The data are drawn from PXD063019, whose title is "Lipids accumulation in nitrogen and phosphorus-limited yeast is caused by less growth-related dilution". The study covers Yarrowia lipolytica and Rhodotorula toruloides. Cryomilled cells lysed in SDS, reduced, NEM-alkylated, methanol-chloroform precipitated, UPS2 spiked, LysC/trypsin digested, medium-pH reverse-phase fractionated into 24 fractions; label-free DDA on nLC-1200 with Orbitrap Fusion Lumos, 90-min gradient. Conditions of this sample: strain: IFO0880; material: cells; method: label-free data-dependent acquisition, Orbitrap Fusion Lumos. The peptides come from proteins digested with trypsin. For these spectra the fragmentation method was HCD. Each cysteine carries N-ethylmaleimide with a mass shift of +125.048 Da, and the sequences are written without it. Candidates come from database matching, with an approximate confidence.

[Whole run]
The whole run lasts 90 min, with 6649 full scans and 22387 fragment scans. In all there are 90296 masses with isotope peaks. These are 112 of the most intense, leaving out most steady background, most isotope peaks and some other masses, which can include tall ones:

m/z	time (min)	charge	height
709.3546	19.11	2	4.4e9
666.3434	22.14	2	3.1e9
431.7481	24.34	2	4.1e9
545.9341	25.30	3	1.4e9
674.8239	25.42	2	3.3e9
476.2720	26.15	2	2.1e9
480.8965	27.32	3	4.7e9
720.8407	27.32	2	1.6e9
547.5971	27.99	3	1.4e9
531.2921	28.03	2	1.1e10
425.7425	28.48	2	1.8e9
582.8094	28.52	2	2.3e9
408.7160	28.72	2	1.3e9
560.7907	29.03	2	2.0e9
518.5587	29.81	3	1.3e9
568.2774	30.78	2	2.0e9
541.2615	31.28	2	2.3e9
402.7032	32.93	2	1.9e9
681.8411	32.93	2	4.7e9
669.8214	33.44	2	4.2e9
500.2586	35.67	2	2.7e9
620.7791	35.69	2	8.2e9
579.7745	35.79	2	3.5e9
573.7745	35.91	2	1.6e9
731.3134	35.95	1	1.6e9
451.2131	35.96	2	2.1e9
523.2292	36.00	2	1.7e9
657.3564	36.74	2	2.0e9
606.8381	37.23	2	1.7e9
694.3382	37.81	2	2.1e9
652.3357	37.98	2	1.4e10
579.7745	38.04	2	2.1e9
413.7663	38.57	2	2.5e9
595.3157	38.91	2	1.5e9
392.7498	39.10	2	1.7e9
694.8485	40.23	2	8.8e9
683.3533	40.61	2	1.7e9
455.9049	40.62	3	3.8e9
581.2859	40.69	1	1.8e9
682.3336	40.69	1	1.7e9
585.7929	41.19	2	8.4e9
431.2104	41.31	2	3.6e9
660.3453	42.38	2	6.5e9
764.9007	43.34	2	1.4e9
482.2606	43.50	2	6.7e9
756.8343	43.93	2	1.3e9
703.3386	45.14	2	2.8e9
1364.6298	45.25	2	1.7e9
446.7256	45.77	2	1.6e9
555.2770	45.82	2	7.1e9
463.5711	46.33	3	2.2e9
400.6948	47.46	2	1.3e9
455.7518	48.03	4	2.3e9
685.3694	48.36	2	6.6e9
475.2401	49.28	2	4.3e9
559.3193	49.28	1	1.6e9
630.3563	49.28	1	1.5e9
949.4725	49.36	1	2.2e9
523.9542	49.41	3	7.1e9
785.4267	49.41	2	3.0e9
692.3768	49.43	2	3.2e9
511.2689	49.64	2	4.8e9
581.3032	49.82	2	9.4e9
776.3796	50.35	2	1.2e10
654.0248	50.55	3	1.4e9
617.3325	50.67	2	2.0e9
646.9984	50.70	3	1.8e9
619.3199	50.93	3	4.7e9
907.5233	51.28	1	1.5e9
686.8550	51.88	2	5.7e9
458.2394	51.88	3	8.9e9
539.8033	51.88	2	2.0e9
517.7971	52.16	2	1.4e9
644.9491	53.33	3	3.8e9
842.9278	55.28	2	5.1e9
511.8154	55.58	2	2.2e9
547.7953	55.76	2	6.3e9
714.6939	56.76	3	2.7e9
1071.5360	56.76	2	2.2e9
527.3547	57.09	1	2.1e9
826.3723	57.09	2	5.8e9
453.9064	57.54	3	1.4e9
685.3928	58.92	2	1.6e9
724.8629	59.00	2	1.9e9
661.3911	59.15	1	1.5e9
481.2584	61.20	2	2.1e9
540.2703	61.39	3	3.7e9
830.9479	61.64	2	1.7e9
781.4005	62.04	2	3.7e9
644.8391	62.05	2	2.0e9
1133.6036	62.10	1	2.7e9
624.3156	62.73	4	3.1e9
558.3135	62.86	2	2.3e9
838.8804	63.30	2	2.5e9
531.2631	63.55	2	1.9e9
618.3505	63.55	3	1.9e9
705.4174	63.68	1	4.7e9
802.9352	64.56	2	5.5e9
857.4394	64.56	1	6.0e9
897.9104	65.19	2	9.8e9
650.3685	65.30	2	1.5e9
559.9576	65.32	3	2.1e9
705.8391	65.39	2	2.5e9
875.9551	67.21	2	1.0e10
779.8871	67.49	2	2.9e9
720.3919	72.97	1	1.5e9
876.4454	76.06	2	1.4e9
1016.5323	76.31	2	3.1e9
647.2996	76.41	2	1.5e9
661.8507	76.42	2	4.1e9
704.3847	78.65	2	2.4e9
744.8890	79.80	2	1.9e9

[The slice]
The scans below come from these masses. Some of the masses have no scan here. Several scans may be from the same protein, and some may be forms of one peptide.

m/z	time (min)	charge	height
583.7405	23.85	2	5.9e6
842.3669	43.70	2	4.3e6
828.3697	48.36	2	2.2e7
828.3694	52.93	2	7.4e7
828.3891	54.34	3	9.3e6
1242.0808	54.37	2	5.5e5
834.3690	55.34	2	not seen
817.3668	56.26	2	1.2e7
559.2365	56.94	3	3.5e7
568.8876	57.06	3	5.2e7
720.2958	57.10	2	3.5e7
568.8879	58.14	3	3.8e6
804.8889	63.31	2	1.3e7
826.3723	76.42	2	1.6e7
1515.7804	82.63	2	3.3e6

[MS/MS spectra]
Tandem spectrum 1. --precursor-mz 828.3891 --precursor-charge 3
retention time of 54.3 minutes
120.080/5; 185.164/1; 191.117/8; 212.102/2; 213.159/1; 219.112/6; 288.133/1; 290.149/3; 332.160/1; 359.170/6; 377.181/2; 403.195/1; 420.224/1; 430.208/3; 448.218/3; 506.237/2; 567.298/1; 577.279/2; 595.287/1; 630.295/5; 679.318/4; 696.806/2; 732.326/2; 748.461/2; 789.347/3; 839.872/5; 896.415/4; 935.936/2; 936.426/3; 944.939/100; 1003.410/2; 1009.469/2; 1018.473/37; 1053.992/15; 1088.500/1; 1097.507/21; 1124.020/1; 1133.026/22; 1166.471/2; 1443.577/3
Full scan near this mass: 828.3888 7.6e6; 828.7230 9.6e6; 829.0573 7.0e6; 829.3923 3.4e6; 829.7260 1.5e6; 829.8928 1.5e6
Rank 1: AFASAFPLTNAGGSGSGQSEGERER
Conf.: fairly confident
Next best: none
Source protein: Hamartin protein-domain containing protein (FGENESH: predicted gene_4.188, A0A0K3CH82)
Fragment matches: 120.080 (immonium F), 191.117 (a2), 219.112 (b2), 290.149 (b3), 359.170 (b4-H2O), 377.181 (b4), 403.195 (internal SAFP), 420.224 (a5), 430.208 (b5-H2O), 448.218 (b5), 577.279 (b6-H2O), 595.287 (b6), 696.806 (y14++), 732.326 (y15++), 789.347 (y16++), 839.872 (y17++), 896.415 (y18++), 935.936 (y19-H2O++), 936.426 (y19-NH3++), 944.939 (y19++), 1009.469 (y20-H2O++), 1018.473 (y20++), 1053.992 (y21++), 1088.500 (y22-H2O++), 1097.507 (y22++), 1124.020 (y23-H2O++), 1133.026 (y23++)

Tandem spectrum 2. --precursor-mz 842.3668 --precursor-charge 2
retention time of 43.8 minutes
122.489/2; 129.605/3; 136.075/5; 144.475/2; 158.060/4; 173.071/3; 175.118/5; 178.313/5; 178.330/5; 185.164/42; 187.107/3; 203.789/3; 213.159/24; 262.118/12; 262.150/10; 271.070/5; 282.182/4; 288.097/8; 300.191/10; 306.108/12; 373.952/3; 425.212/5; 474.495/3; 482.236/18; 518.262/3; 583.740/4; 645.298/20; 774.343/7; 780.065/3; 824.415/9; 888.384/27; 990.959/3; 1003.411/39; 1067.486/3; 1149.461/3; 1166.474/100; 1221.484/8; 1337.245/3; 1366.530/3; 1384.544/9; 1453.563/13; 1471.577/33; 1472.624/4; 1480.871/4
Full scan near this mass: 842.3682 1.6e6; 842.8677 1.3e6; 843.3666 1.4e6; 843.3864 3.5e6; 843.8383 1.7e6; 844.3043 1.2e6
Rank 1: LVSW[Dioxidation]YDNEYGYSR
Conf.: fairly confident
Next best: none
Source protein: Glyceraldehyde-3-phosphate dehydrogenase (FGENESH: predicted gene_13.158, A0A0K3CP51)
Fragment matches: 136.075 (immonium Y), 175.118 (y1), 185.164 (a2), 187.107 (internal VS), 213.159 (b2), 262.150 (y2), 282.182 (b3-H2O), 288.097 (internal SW[Dioxidation]-H2O), 300.191 (b3), 306.108 (internal SW[Dioxidation]), 425.212 (y3), 482.236 (y4), 518.262 (b4), 583.740 (y9++), 645.298 (y5), 774.343 (y6), 888.384 (y7), 1003.411 (y8), 1149.461 (y9-NH3), 1166.474 (y9), 1366.530 (y10-H2O), 1384.544 (y10), 1453.563 (y11-H2O), 1471.577 (y11)

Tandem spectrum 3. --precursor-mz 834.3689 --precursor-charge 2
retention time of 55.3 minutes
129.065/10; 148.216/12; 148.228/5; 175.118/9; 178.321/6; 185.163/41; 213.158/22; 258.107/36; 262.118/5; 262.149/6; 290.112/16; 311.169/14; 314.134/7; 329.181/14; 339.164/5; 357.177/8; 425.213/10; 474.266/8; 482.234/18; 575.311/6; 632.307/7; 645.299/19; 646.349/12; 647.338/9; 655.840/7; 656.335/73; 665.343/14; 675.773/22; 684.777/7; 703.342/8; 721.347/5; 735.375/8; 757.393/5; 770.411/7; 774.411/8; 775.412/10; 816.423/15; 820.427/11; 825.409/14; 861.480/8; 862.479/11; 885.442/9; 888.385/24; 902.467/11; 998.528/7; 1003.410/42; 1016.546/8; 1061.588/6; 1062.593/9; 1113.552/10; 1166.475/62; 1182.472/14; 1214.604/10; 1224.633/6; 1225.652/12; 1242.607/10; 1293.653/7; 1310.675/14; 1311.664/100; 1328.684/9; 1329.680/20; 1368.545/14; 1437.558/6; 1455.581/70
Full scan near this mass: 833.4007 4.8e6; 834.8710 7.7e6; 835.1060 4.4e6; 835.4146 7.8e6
Relative to scan 2, this peptide measures about 16.00 Da lighter. The peaks in common include scan 2's y1, y2, y3, y4, y5, y7, y8 and y9. Shifted by that mass: scan 2's y10 to 1368.545, y11 to 1455.581.
Rank 1: LVSW[Oxidation]YDNEYGYSR
Conf.: leaning
Next best: none
Source protein: Glyceraldehyde-3-phosphate dehydrogenase (FGENESH: predicted gene_13.158, A0A0K3CP51), if the peptide is right
Fragment matches: 175.118 (y1), 185.163 (a2), 213.158 (b2), 262.149 (y2), 425.213 (y3), 482.234 (y4), 645.299 (y5), 675.773 (y10-H2O++), 684.777 (y10++), 888.385 (y7), 1003.410 (y8), 1166.475 (y9), 1368.545 (y10), 1437.558 (y11-H2O), 1455.581 (y11)

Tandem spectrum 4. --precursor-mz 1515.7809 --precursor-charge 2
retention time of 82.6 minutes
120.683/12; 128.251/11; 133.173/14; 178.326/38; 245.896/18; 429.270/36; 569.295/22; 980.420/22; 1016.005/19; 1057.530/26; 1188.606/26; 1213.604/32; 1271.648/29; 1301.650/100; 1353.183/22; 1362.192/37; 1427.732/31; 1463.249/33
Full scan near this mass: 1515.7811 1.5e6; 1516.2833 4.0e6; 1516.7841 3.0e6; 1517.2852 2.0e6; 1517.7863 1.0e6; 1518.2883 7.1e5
Rank 1: no peptide assigned

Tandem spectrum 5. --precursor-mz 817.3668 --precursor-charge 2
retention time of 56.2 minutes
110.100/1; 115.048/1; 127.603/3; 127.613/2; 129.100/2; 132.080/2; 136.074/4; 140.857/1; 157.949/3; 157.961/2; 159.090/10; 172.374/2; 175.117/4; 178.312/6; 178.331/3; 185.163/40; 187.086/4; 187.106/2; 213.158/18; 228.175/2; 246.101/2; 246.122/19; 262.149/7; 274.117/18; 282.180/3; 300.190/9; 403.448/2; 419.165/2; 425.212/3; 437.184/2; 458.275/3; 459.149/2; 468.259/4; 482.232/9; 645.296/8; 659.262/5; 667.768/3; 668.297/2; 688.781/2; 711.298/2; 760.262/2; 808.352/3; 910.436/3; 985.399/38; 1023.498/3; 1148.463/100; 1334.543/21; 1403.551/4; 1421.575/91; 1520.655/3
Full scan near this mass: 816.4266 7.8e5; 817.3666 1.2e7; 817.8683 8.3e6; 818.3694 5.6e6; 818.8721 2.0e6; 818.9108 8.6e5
Against scan 2, this peptide measures about 50.00 Da lighter. The peaks in common include scan 2's b2, b3, y1, y2, y3, y4 and y5. Shifted by that mass: that scan's y10 to 1334.543, y11 to 1421.575.
Rank 1: LVSWYD[Dehydrated]NEYGYSR
Conf.: tentative
Next best: LVSWYDNE[Dehydrated]YGYSR (doubtful)
The doubt is over which residue is modified.
Source protein: Glyceraldehyde-3-phosphate dehydrogenase (FGENESH: predicted gene_13.158, A0A0K3CP51)
Fragment matches (first sequence): 136.074 (immonium Y), 159.090 (immonium W), 175.117 (y1), 185.163 (a2), 187.106 (internal VS), 213.158 (b2), 246.122 (internal SW-CO), 262.149 (y2), 274.117 (internal SW), 282.180 (b3-H2O), 300.190 (b3), 425.212 (y3), 468.259 (b4-H2O), 482.232 (y4), 645.296 (y5), 659.262 (y10-NH3++), 667.768 (y10++), 711.298 (y11++), 808.352 (precursor-H2O++), 985.399 (y8), 1148.463 (y9), 1334.543 (y10), 1403.551 (y11-H2O), 1421.575 (y11), 1520.655 (y12)

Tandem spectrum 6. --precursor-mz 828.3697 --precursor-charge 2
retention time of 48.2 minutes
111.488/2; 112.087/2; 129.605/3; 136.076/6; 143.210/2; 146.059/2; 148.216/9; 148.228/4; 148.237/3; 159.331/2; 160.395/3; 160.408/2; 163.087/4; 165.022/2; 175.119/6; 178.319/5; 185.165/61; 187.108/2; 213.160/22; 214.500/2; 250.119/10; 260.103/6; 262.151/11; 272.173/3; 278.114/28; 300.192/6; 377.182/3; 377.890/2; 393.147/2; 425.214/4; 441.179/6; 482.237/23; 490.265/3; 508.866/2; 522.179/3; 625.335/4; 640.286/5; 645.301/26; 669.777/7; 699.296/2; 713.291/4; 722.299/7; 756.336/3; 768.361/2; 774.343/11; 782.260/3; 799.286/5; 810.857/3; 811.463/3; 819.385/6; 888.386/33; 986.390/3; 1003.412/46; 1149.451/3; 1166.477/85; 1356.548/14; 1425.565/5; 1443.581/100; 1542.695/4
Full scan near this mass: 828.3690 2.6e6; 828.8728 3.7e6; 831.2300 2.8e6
Compared with scan 2, the neutral mass is about 27.99 Da lighter. The peaks in common include that scan's y2, y3, y4, y5, y6, y7, y8 and y9. Moved by the same mass: scan 2's b4 to 490.265, y10 to 1356.548, y11 to 1443.581.
Rank 1: LVSW[Trp->Kynurenin]YDNEYGYSR
Conf.: fairly confident
Next best: none
Source protein: Glyceraldehyde-3-phosphate dehydrogenase (FGENESH: predicted gene_13.158, A0A0K3CP51)
Fragment matches: 112.087 (immonium R-NH3), 136.076 (immonium Y), 175.119 (y1), 185.165 (a2), 187.108 (internal VS), 213.160 (b2), 250.119 (internal SW[Trp->Kynurenin]-CO), 260.103 (internal SW[Trp->Kynurenin]-H2O), 262.151 (y2), 278.114 (internal SW[Trp->Kynurenin]), 300.192 (b3), 377.182 (internal VSW[Trp->Kynurenin]), 425.214 (y3), 441.179 (internal SW[Trp->Kynurenin]Y), 482.237 (y4), 490.265 (b4), 645.301 (y5), 669.777 (y10-H2O++), 713.291 (y11-H2O++), 722.299 (y11++), 756.336 (y6-H2O), 768.361 (b6), 774.343 (y6), 888.386 (y7), 986.390 (y8-NH3), 1003.412 (y8), 1149.451 (y9-NH3), 1166.477 (y9), 1356.548 (y10), 1425.565 (y11-H2O), 1443.581 (y11)

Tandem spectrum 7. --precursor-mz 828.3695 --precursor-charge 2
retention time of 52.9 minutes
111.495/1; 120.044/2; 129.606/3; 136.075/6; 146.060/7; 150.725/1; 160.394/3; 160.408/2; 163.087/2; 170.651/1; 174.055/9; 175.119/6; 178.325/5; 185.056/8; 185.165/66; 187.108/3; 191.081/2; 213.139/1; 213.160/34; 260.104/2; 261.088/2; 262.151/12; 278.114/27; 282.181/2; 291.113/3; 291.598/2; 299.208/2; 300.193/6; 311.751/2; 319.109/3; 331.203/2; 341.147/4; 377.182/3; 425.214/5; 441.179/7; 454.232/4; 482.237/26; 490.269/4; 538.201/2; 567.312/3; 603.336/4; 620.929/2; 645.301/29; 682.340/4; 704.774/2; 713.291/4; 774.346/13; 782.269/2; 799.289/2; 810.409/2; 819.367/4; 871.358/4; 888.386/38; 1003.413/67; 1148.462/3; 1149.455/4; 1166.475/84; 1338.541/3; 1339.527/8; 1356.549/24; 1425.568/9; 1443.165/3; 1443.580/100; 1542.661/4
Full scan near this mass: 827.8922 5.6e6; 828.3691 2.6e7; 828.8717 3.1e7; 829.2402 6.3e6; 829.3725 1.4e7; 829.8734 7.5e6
Same precursor as scan 6, but 5 min later. Recurring here: that scan's y4, y5, y6, y7, y8, y9, y10 and y11.
Rank 1: LVSW[Trp->Kynurenin]YDNEYGYSR
Conf.: fairly confident
Next best: none
Source protein: Glyceraldehyde-3-phosphate dehydrogenase (FGENESH: predicted gene_13.158, A0A0K3CP51)
Fragment matches: 136.075 (immonium Y), 175.119 (y1), 185.165 (a2), 187.108 (internal VS), 213.160 (b2), 260.104 (internal SW[Trp->Kynurenin]-H2O), 262.151 (y2), 278.114 (internal SW[Trp->Kynurenin]), 282.181 (b3-H2O), 300.193 (b3), 377.182 (internal VSW[Trp->Kynurenin]), 425.214 (y3), 441.179 (internal SW[Trp->Kynurenin]Y), 482.237 (y4), 490.269 (b4), 645.301 (y5), 713.291 (y11-H2O++), 774.346 (y6), 819.367 (precursor-H2O++), 871.358 (y7-NH3), 888.386 (y7), 1003.413 (y8), 1148.462 (y9-H2O), 1149.455 (y9-NH3), 1166.475 (y9), 1338.541 (y10-H2O), 1339.527 (y10-NH3), 1356.549 (y10), 1425.568 (y11-H2O), 1443.580 (y11), 1542.661 (y12)

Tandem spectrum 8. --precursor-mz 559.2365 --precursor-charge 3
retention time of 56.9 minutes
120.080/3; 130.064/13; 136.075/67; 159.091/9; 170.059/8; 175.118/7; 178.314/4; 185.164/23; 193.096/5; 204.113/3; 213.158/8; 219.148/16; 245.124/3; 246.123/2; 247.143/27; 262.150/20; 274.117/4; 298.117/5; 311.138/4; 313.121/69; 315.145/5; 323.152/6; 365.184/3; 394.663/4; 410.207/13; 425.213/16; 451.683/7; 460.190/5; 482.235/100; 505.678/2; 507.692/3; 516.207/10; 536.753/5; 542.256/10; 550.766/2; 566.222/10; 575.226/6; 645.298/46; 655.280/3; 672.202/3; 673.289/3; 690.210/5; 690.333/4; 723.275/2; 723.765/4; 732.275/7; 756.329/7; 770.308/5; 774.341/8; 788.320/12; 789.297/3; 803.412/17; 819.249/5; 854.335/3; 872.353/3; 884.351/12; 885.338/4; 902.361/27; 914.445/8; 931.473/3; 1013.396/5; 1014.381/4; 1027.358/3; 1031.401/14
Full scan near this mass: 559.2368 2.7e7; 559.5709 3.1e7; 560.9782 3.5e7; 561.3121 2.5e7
Relative to scan 2, the neutral mass is about 8.03 Da lighter. Shared peaks include scan 2's b2, y1, y2, y3, y4, y5 and y6.
Rank 1: LVSWYDNEYGYSR plus an aluminium ion in place of three protons (+23.958 Da), site not determined
Conf.: fairly confident
Next best: none
Source protein: Glyceraldehyde-3-phosphate dehydrogenase (FGENESH: predicted gene_13.158, A0A0K3CP51)
Fragment matches: 136.075 (immonium Y), 159.091 (immonium W), 175.118 (y1), 185.164 (a2), 213.158 (b2), 245.124 (y2-NH3), 246.123 (internal SW-CO), 262.150 (y2), 274.117 (internal SW), 323.152 (y5++), 425.213 (y3), 482.235 (y4), 505.678 (y8-NH3++), 645.298 (y5), 723.275 (y11-H2O++), 723.765 (y11-NH3++), 732.275 (y11++), 756.329 (y6-H2O), 770.308 (b6-H2O), 774.341 (y6), 788.320 (b6), 884.351 (b7-H2O), 885.338 (b7-NH3), 902.361 (b7), 1013.396 (b8-H2O), 1014.381 (b8-NH3), 1027.358 (y8), 1031.401 (b8)

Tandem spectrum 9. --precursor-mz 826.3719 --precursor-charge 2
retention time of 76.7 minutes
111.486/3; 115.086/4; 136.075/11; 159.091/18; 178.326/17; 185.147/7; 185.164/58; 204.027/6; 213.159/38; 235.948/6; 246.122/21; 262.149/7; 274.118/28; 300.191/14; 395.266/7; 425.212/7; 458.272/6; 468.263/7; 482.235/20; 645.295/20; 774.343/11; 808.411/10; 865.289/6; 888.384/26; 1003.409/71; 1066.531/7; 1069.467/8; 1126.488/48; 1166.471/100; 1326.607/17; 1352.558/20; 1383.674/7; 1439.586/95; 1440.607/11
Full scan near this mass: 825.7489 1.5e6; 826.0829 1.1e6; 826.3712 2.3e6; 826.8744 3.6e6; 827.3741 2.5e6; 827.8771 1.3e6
Against scan 7, this peptide measures about 4.00 Da lighter. The peaks in common include that scan's y2, y3, y4, y5, y6, y7, y8 and y9. Shifted by that mass: scan 7's y10 to 1352.558, y11 to 1439.586.
Rank 1: LVSWYDNEYGYSR
Conf.: confident
Next best: none
Source protein: Glyceraldehyde-3-phosphate dehydrogenase (FGENESH: predicted gene_13.158, A0A0K3CP51)
Fragment matches: 136.075 (immonium Y), 159.091 (immonium W), 185.164 (a2), 213.159 (b2), 246.122 (internal SW-CO), 262.149 (y2), 274.118 (internal SW), 300.191 (b3), 425.212 (y3), 468.263 (b4-H2O), 482.235 (y4), 645.295 (y5), 774.343 (y6), 888.384 (y7), 1003.409 (y8), 1166.471 (y9), 1352.558 (y10), 1439.586 (y11)

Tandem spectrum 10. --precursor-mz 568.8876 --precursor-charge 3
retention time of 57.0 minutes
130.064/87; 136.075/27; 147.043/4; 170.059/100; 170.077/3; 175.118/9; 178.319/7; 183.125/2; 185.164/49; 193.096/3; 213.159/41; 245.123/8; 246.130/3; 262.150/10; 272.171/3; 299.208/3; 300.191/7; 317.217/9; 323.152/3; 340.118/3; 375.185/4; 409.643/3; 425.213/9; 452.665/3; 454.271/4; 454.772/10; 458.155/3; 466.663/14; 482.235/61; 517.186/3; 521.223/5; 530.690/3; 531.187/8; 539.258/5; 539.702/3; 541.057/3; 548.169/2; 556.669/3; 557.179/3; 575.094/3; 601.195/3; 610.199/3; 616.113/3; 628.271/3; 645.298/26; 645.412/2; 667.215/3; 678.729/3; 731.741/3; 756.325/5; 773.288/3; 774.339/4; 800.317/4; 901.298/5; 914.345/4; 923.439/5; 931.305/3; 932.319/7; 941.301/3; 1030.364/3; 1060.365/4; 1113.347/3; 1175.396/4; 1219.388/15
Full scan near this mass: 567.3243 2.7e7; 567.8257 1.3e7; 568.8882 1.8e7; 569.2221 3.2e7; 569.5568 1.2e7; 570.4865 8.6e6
Compared with scan 9, this peptide measures about 52.91 Da heavier. Recurring here: that scan's b2, b3, y2, y3, y4, y5 and y6. Moved by the same mass: scan 9's y9 to 1219.388.
Rank 1: LVSWYDNEYGYSR, carrying an iron(III) ion in place of three protons (+52.911 Da) at an undetermined site
Conf.: fairly confident
Next best: none
Source protein: Glyceraldehyde-3-phosphate dehydrogenase (FGENESH: predicted gene_13.158, A0A0K3CP51)
Fragment matches: 136.075 (immonium Y), 175.118 (y1), 185.164 (a2), 213.159 (b2), 245.123 (y2-NH3), 262.150 (y2), 300.191 (b3), 323.152 (y5++), 425.213 (y3), 482.235 (y4), 575.094 (internal YD[Cation:Fe]NE), 601.195 (y9-H2O++), 610.199 (y9++), 628.271 (y5-NH3), 645.298 (y5), 756.325 (y6-H2O), 774.339 (y6), 931.305 (b7), 1060.365 (b8), 1219.388 (y9)

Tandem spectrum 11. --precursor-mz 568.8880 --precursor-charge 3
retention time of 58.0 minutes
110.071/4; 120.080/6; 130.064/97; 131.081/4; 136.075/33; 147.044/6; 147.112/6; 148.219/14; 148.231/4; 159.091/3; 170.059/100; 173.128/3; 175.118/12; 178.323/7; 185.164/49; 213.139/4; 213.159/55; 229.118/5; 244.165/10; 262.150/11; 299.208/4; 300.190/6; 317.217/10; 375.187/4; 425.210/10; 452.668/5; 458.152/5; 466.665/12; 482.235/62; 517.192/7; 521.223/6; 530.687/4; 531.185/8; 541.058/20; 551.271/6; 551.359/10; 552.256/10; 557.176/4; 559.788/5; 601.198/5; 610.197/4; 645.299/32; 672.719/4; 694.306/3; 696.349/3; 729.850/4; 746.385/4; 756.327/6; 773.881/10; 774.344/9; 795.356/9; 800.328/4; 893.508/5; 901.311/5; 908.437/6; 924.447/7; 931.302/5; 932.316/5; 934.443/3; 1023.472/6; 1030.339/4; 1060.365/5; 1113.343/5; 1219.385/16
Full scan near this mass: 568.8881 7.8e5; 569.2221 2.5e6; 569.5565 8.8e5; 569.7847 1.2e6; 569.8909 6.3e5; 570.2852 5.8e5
Same precursor as scan 10. Recurring here: scan 10's y1, y2, y3, y4, y5, y6, y9 and y9++.
Rank 1: LVSWYDNEYGYSR plus an iron(III) ion in place of three protons (+52.911 Da), site not determined
Conf.: fairly confident
Next best: none
Source protein: Glyceraldehyde-3-phosphate dehydrogenase (FGENESH: predicted gene_13.158, A0A0K3CP51)
Fragment matches: 136.075 (immonium Y), 159.091 (immonium W), 175.118 (y1), 185.164 (a2), 213.159 (b2), 262.150 (y2), 300.190 (b3), 425.210 (y3), 482.235 (y4), 601.198 (y9-H2O++), 610.197 (y9++), 645.299 (y5), 756.327 (y6-H2O), 774.344 (y6), 931.302 (b7), 1060.365 (b8), 1219.385 (y9)

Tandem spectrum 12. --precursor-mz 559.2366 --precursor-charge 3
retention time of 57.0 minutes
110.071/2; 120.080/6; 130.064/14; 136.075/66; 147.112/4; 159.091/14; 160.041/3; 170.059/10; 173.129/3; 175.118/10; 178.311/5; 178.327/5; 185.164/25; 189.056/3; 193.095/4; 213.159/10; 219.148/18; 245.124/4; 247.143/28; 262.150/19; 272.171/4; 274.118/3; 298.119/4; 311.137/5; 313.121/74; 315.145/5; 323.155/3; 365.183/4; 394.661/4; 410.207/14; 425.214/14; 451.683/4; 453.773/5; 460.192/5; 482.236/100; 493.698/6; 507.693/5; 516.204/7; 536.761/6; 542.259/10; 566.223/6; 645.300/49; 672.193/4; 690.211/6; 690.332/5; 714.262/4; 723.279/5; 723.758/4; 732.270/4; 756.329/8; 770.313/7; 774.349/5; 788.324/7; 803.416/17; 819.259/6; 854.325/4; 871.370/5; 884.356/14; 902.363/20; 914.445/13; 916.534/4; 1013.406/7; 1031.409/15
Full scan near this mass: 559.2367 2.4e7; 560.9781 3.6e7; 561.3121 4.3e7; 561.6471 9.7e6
Same precursor as scan 8 and at about the same time. The peaks in common include that scan's y1, y2, y3, y4, y5, y5++, y6 and y11++.
Rank 1: LVSWYDNEYGYSR with an aluminium ion in place of three protons (+23.958 Da) (unlocalised)
Conf.: fairly confident
Next best: none
Source protein: Glyceraldehyde-3-phosphate dehydrogenase (FGENESH: predicted gene_13.158, A0A0K3CP51)
Fragment matches: 136.075 (immonium Y), 159.091 (immonium W), 175.118 (y1), 185.164 (a2), 213.159 (b2), 245.124 (y2-NH3), 262.150 (y2), 274.118 (internal SW), 323.155 (y5++), 425.214 (y3), 482.236 (y4), 645.300 (y5), 723.279 (y11-H2O++), 723.758 (y11-NH3++), 732.270 (y11++), 756.329 (y6-H2O), 770.313 (b6-H2O), 774.349 (y6), 788.324 (b6), 871.370 (y7-NH3), 884.356 (b7-H2O), 902.363 (b7), 1013.406 (b8-H2O), 1031.409 (b8)

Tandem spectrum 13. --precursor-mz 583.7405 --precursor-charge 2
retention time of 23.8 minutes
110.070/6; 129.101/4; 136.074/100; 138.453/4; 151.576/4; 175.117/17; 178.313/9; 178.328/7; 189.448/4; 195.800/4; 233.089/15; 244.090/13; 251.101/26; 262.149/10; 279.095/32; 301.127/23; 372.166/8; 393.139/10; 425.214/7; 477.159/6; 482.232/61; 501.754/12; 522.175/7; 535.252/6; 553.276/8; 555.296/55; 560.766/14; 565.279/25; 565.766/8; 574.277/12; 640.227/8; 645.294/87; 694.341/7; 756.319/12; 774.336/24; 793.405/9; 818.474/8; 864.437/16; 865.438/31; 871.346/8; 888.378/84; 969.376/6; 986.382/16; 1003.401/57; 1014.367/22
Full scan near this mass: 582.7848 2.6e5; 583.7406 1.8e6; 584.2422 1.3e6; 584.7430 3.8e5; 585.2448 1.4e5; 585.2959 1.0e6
Compared with scan 9, this peptide measures about 485.26 Da lighter. Shared peaks include scan 9's y2, y3, y4, y5, y6, y7 and y8.
Rank 1: YDNEYGYSR
Conf.: confident
Next best: none
Source protein: Glyceraldehyde-3-phosphate dehydrogenase (FGENESH: predicted gene_13.158, A0A0K3CP51)
Fragment matches: 136.074 (immonium Y), 175.117 (y1), 244.090 (internal NE), 251.101 (a2), 262.149 (y2), 279.095 (b2), 393.139 (b3), 425.214 (y3), 482.232 (y4), 522.175 (b4), 645.294 (y5), 756.319 (y6-H2O), 774.336 (y6), 871.346 (y7-NH3), 888.378 (y7), 986.382 (y8-NH3), 1003.401 (y8)

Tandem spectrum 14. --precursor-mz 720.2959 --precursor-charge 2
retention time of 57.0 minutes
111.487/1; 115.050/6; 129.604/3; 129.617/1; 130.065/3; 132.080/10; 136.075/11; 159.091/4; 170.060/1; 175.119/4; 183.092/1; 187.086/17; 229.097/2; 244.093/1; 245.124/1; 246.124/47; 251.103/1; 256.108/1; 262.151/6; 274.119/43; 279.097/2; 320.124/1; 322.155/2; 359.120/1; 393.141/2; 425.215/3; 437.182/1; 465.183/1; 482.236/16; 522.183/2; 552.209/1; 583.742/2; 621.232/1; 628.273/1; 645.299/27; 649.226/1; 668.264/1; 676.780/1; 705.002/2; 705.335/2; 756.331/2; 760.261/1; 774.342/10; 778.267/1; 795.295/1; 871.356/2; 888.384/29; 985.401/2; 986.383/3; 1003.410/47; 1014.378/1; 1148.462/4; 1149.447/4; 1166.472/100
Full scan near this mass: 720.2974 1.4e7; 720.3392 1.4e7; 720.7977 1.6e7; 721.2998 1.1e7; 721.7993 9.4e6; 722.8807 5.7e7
Relative to scan 9, this peptide measures about 212.15 Da lighter. Recurring here: that scan's y2, y3, y4, y5, y6, y7, y8 and y9.
Rank 1: SWYDNEYGYSR
Conf.: confident
Next best: none
Source protein: Glyceraldehyde-3-phosphate dehydrogenase (FGENESH: predicted gene_13.158, A0A0K3CP51)
Fragment matches: 136.075 (immonium Y), 159.091 (immonium W), 175.119 (y1), 244.093 (internal NE), 245.124 (y2-NH3), 246.124 (a2), 251.103 (internal YS), 256.108 (b2-H2O), 262.151 (y2), 274.119 (b2), 279.097 (internal YD), 359.120 (internal DNE), 393.141 (internal YDN), 425.215 (y3), 437.182 (b3), 482.236 (y4), 522.183 (internal YDNE), 552.209 (b4), 583.742 (y9++), 628.273 (y5-NH3), 645.299 (y5), 649.226 (b5-NH3), 668.264 (y10-NH3++), 676.780 (y10++), 756.331 (y6-H2O), 774.342 (y6), 778.267 (b6-NH3), 795.295 (b6), 871.356 (y7-NH3), 888.384 (y7), 985.401 (y8-H2O), 986.383 (y8-NH3), 1003.410 (y8), 1148.462 (y9-H2O), 1149.447 (y9-NH3), 1166.472 (y9)

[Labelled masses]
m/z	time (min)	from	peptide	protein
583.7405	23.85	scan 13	YDNEYGYSR	Glyceraldehyde-3-phosphate dehydrogenase (A0A0K3CP51)
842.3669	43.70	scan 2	LVSW[Dioxidation]YDNEYGYSR	Glyceraldehyde-3-phosphate dehydrogenase (A0A0K3CP51)
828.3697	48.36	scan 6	LVSW[Trp->Kynurenin]YDNEYGYSR	Glyceraldehyde-3-phosphate dehydrogenase (A0A0K3CP51)
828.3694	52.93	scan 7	LVSW[Trp->Kynurenin]YDNEYGYSR	Glyceraldehyde-3-phosphate dehydrogenase (A0A0K3CP51)
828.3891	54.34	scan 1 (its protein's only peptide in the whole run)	AFASAFPLTNAGGSGSGQSEGERER	Hamartin protein-domain containing protein (A0A0K3CH82) (rests on one peptide)
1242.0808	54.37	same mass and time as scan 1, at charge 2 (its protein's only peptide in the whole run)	AFASAFPLTNAGGSGSGQSEGERER	Hamartin protein-domain containing protein (A0A0K3CH82) (rests on one peptide)
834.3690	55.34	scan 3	LVSW[Oxidation]YDNEYGYSR (uncertain)	Glyceraldehyde-3-phosphate dehydrogenase (A0A0K3CP51), if the peptide is right
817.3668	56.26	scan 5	LVSWYD[Dehydrated]NEYGYSR (site uncertain)	Glyceraldehyde-3-phosphate dehydrogenase (A0A0K3CP51)
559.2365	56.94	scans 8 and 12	LVSWYDNEYGYSR with an aluminium ion in place of three protons (+23.958 Da); the site is not settled	Glyceraldehyde-3-phosphate dehydrogenase (A0A0K3CP51)
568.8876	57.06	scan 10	LVSWYDNEYGYSR and an iron(III) ion in place of three protons (+52.911 Da), position not fixed by the fragments	Glyceraldehyde-3-phosphate dehydrogenase (A0A0K3CP51)
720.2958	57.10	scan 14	SWYDNEYGYSR	Glyceraldehyde-3-phosphate dehydrogenase (A0A0K3CP51)
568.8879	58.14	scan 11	LVSWYDNEYGYSR plus an iron(III) ion in place of three protons (+52.911 Da), site not determined	Glyceraldehyde-3-phosphate dehydrogenase (A0A0K3CP51)
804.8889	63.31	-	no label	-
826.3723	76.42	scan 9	LVSWYDNEYGYSR	Glyceraldehyde-3-phosphate dehydrogenase (A0A0K3CP51)
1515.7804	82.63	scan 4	no label	-

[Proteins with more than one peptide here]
- Scans 2, 5, 6, 7, 8, 9, 10, 11, 12, 13 and 14: 3 peptides of Glyceraldehyde-3-phosphate dehydrogenase (FGENESH: predicted gene_13.158, A0A0K3CP51). These scans cover residues 265-277 of its 296 residues. Scan 3 may belong here too.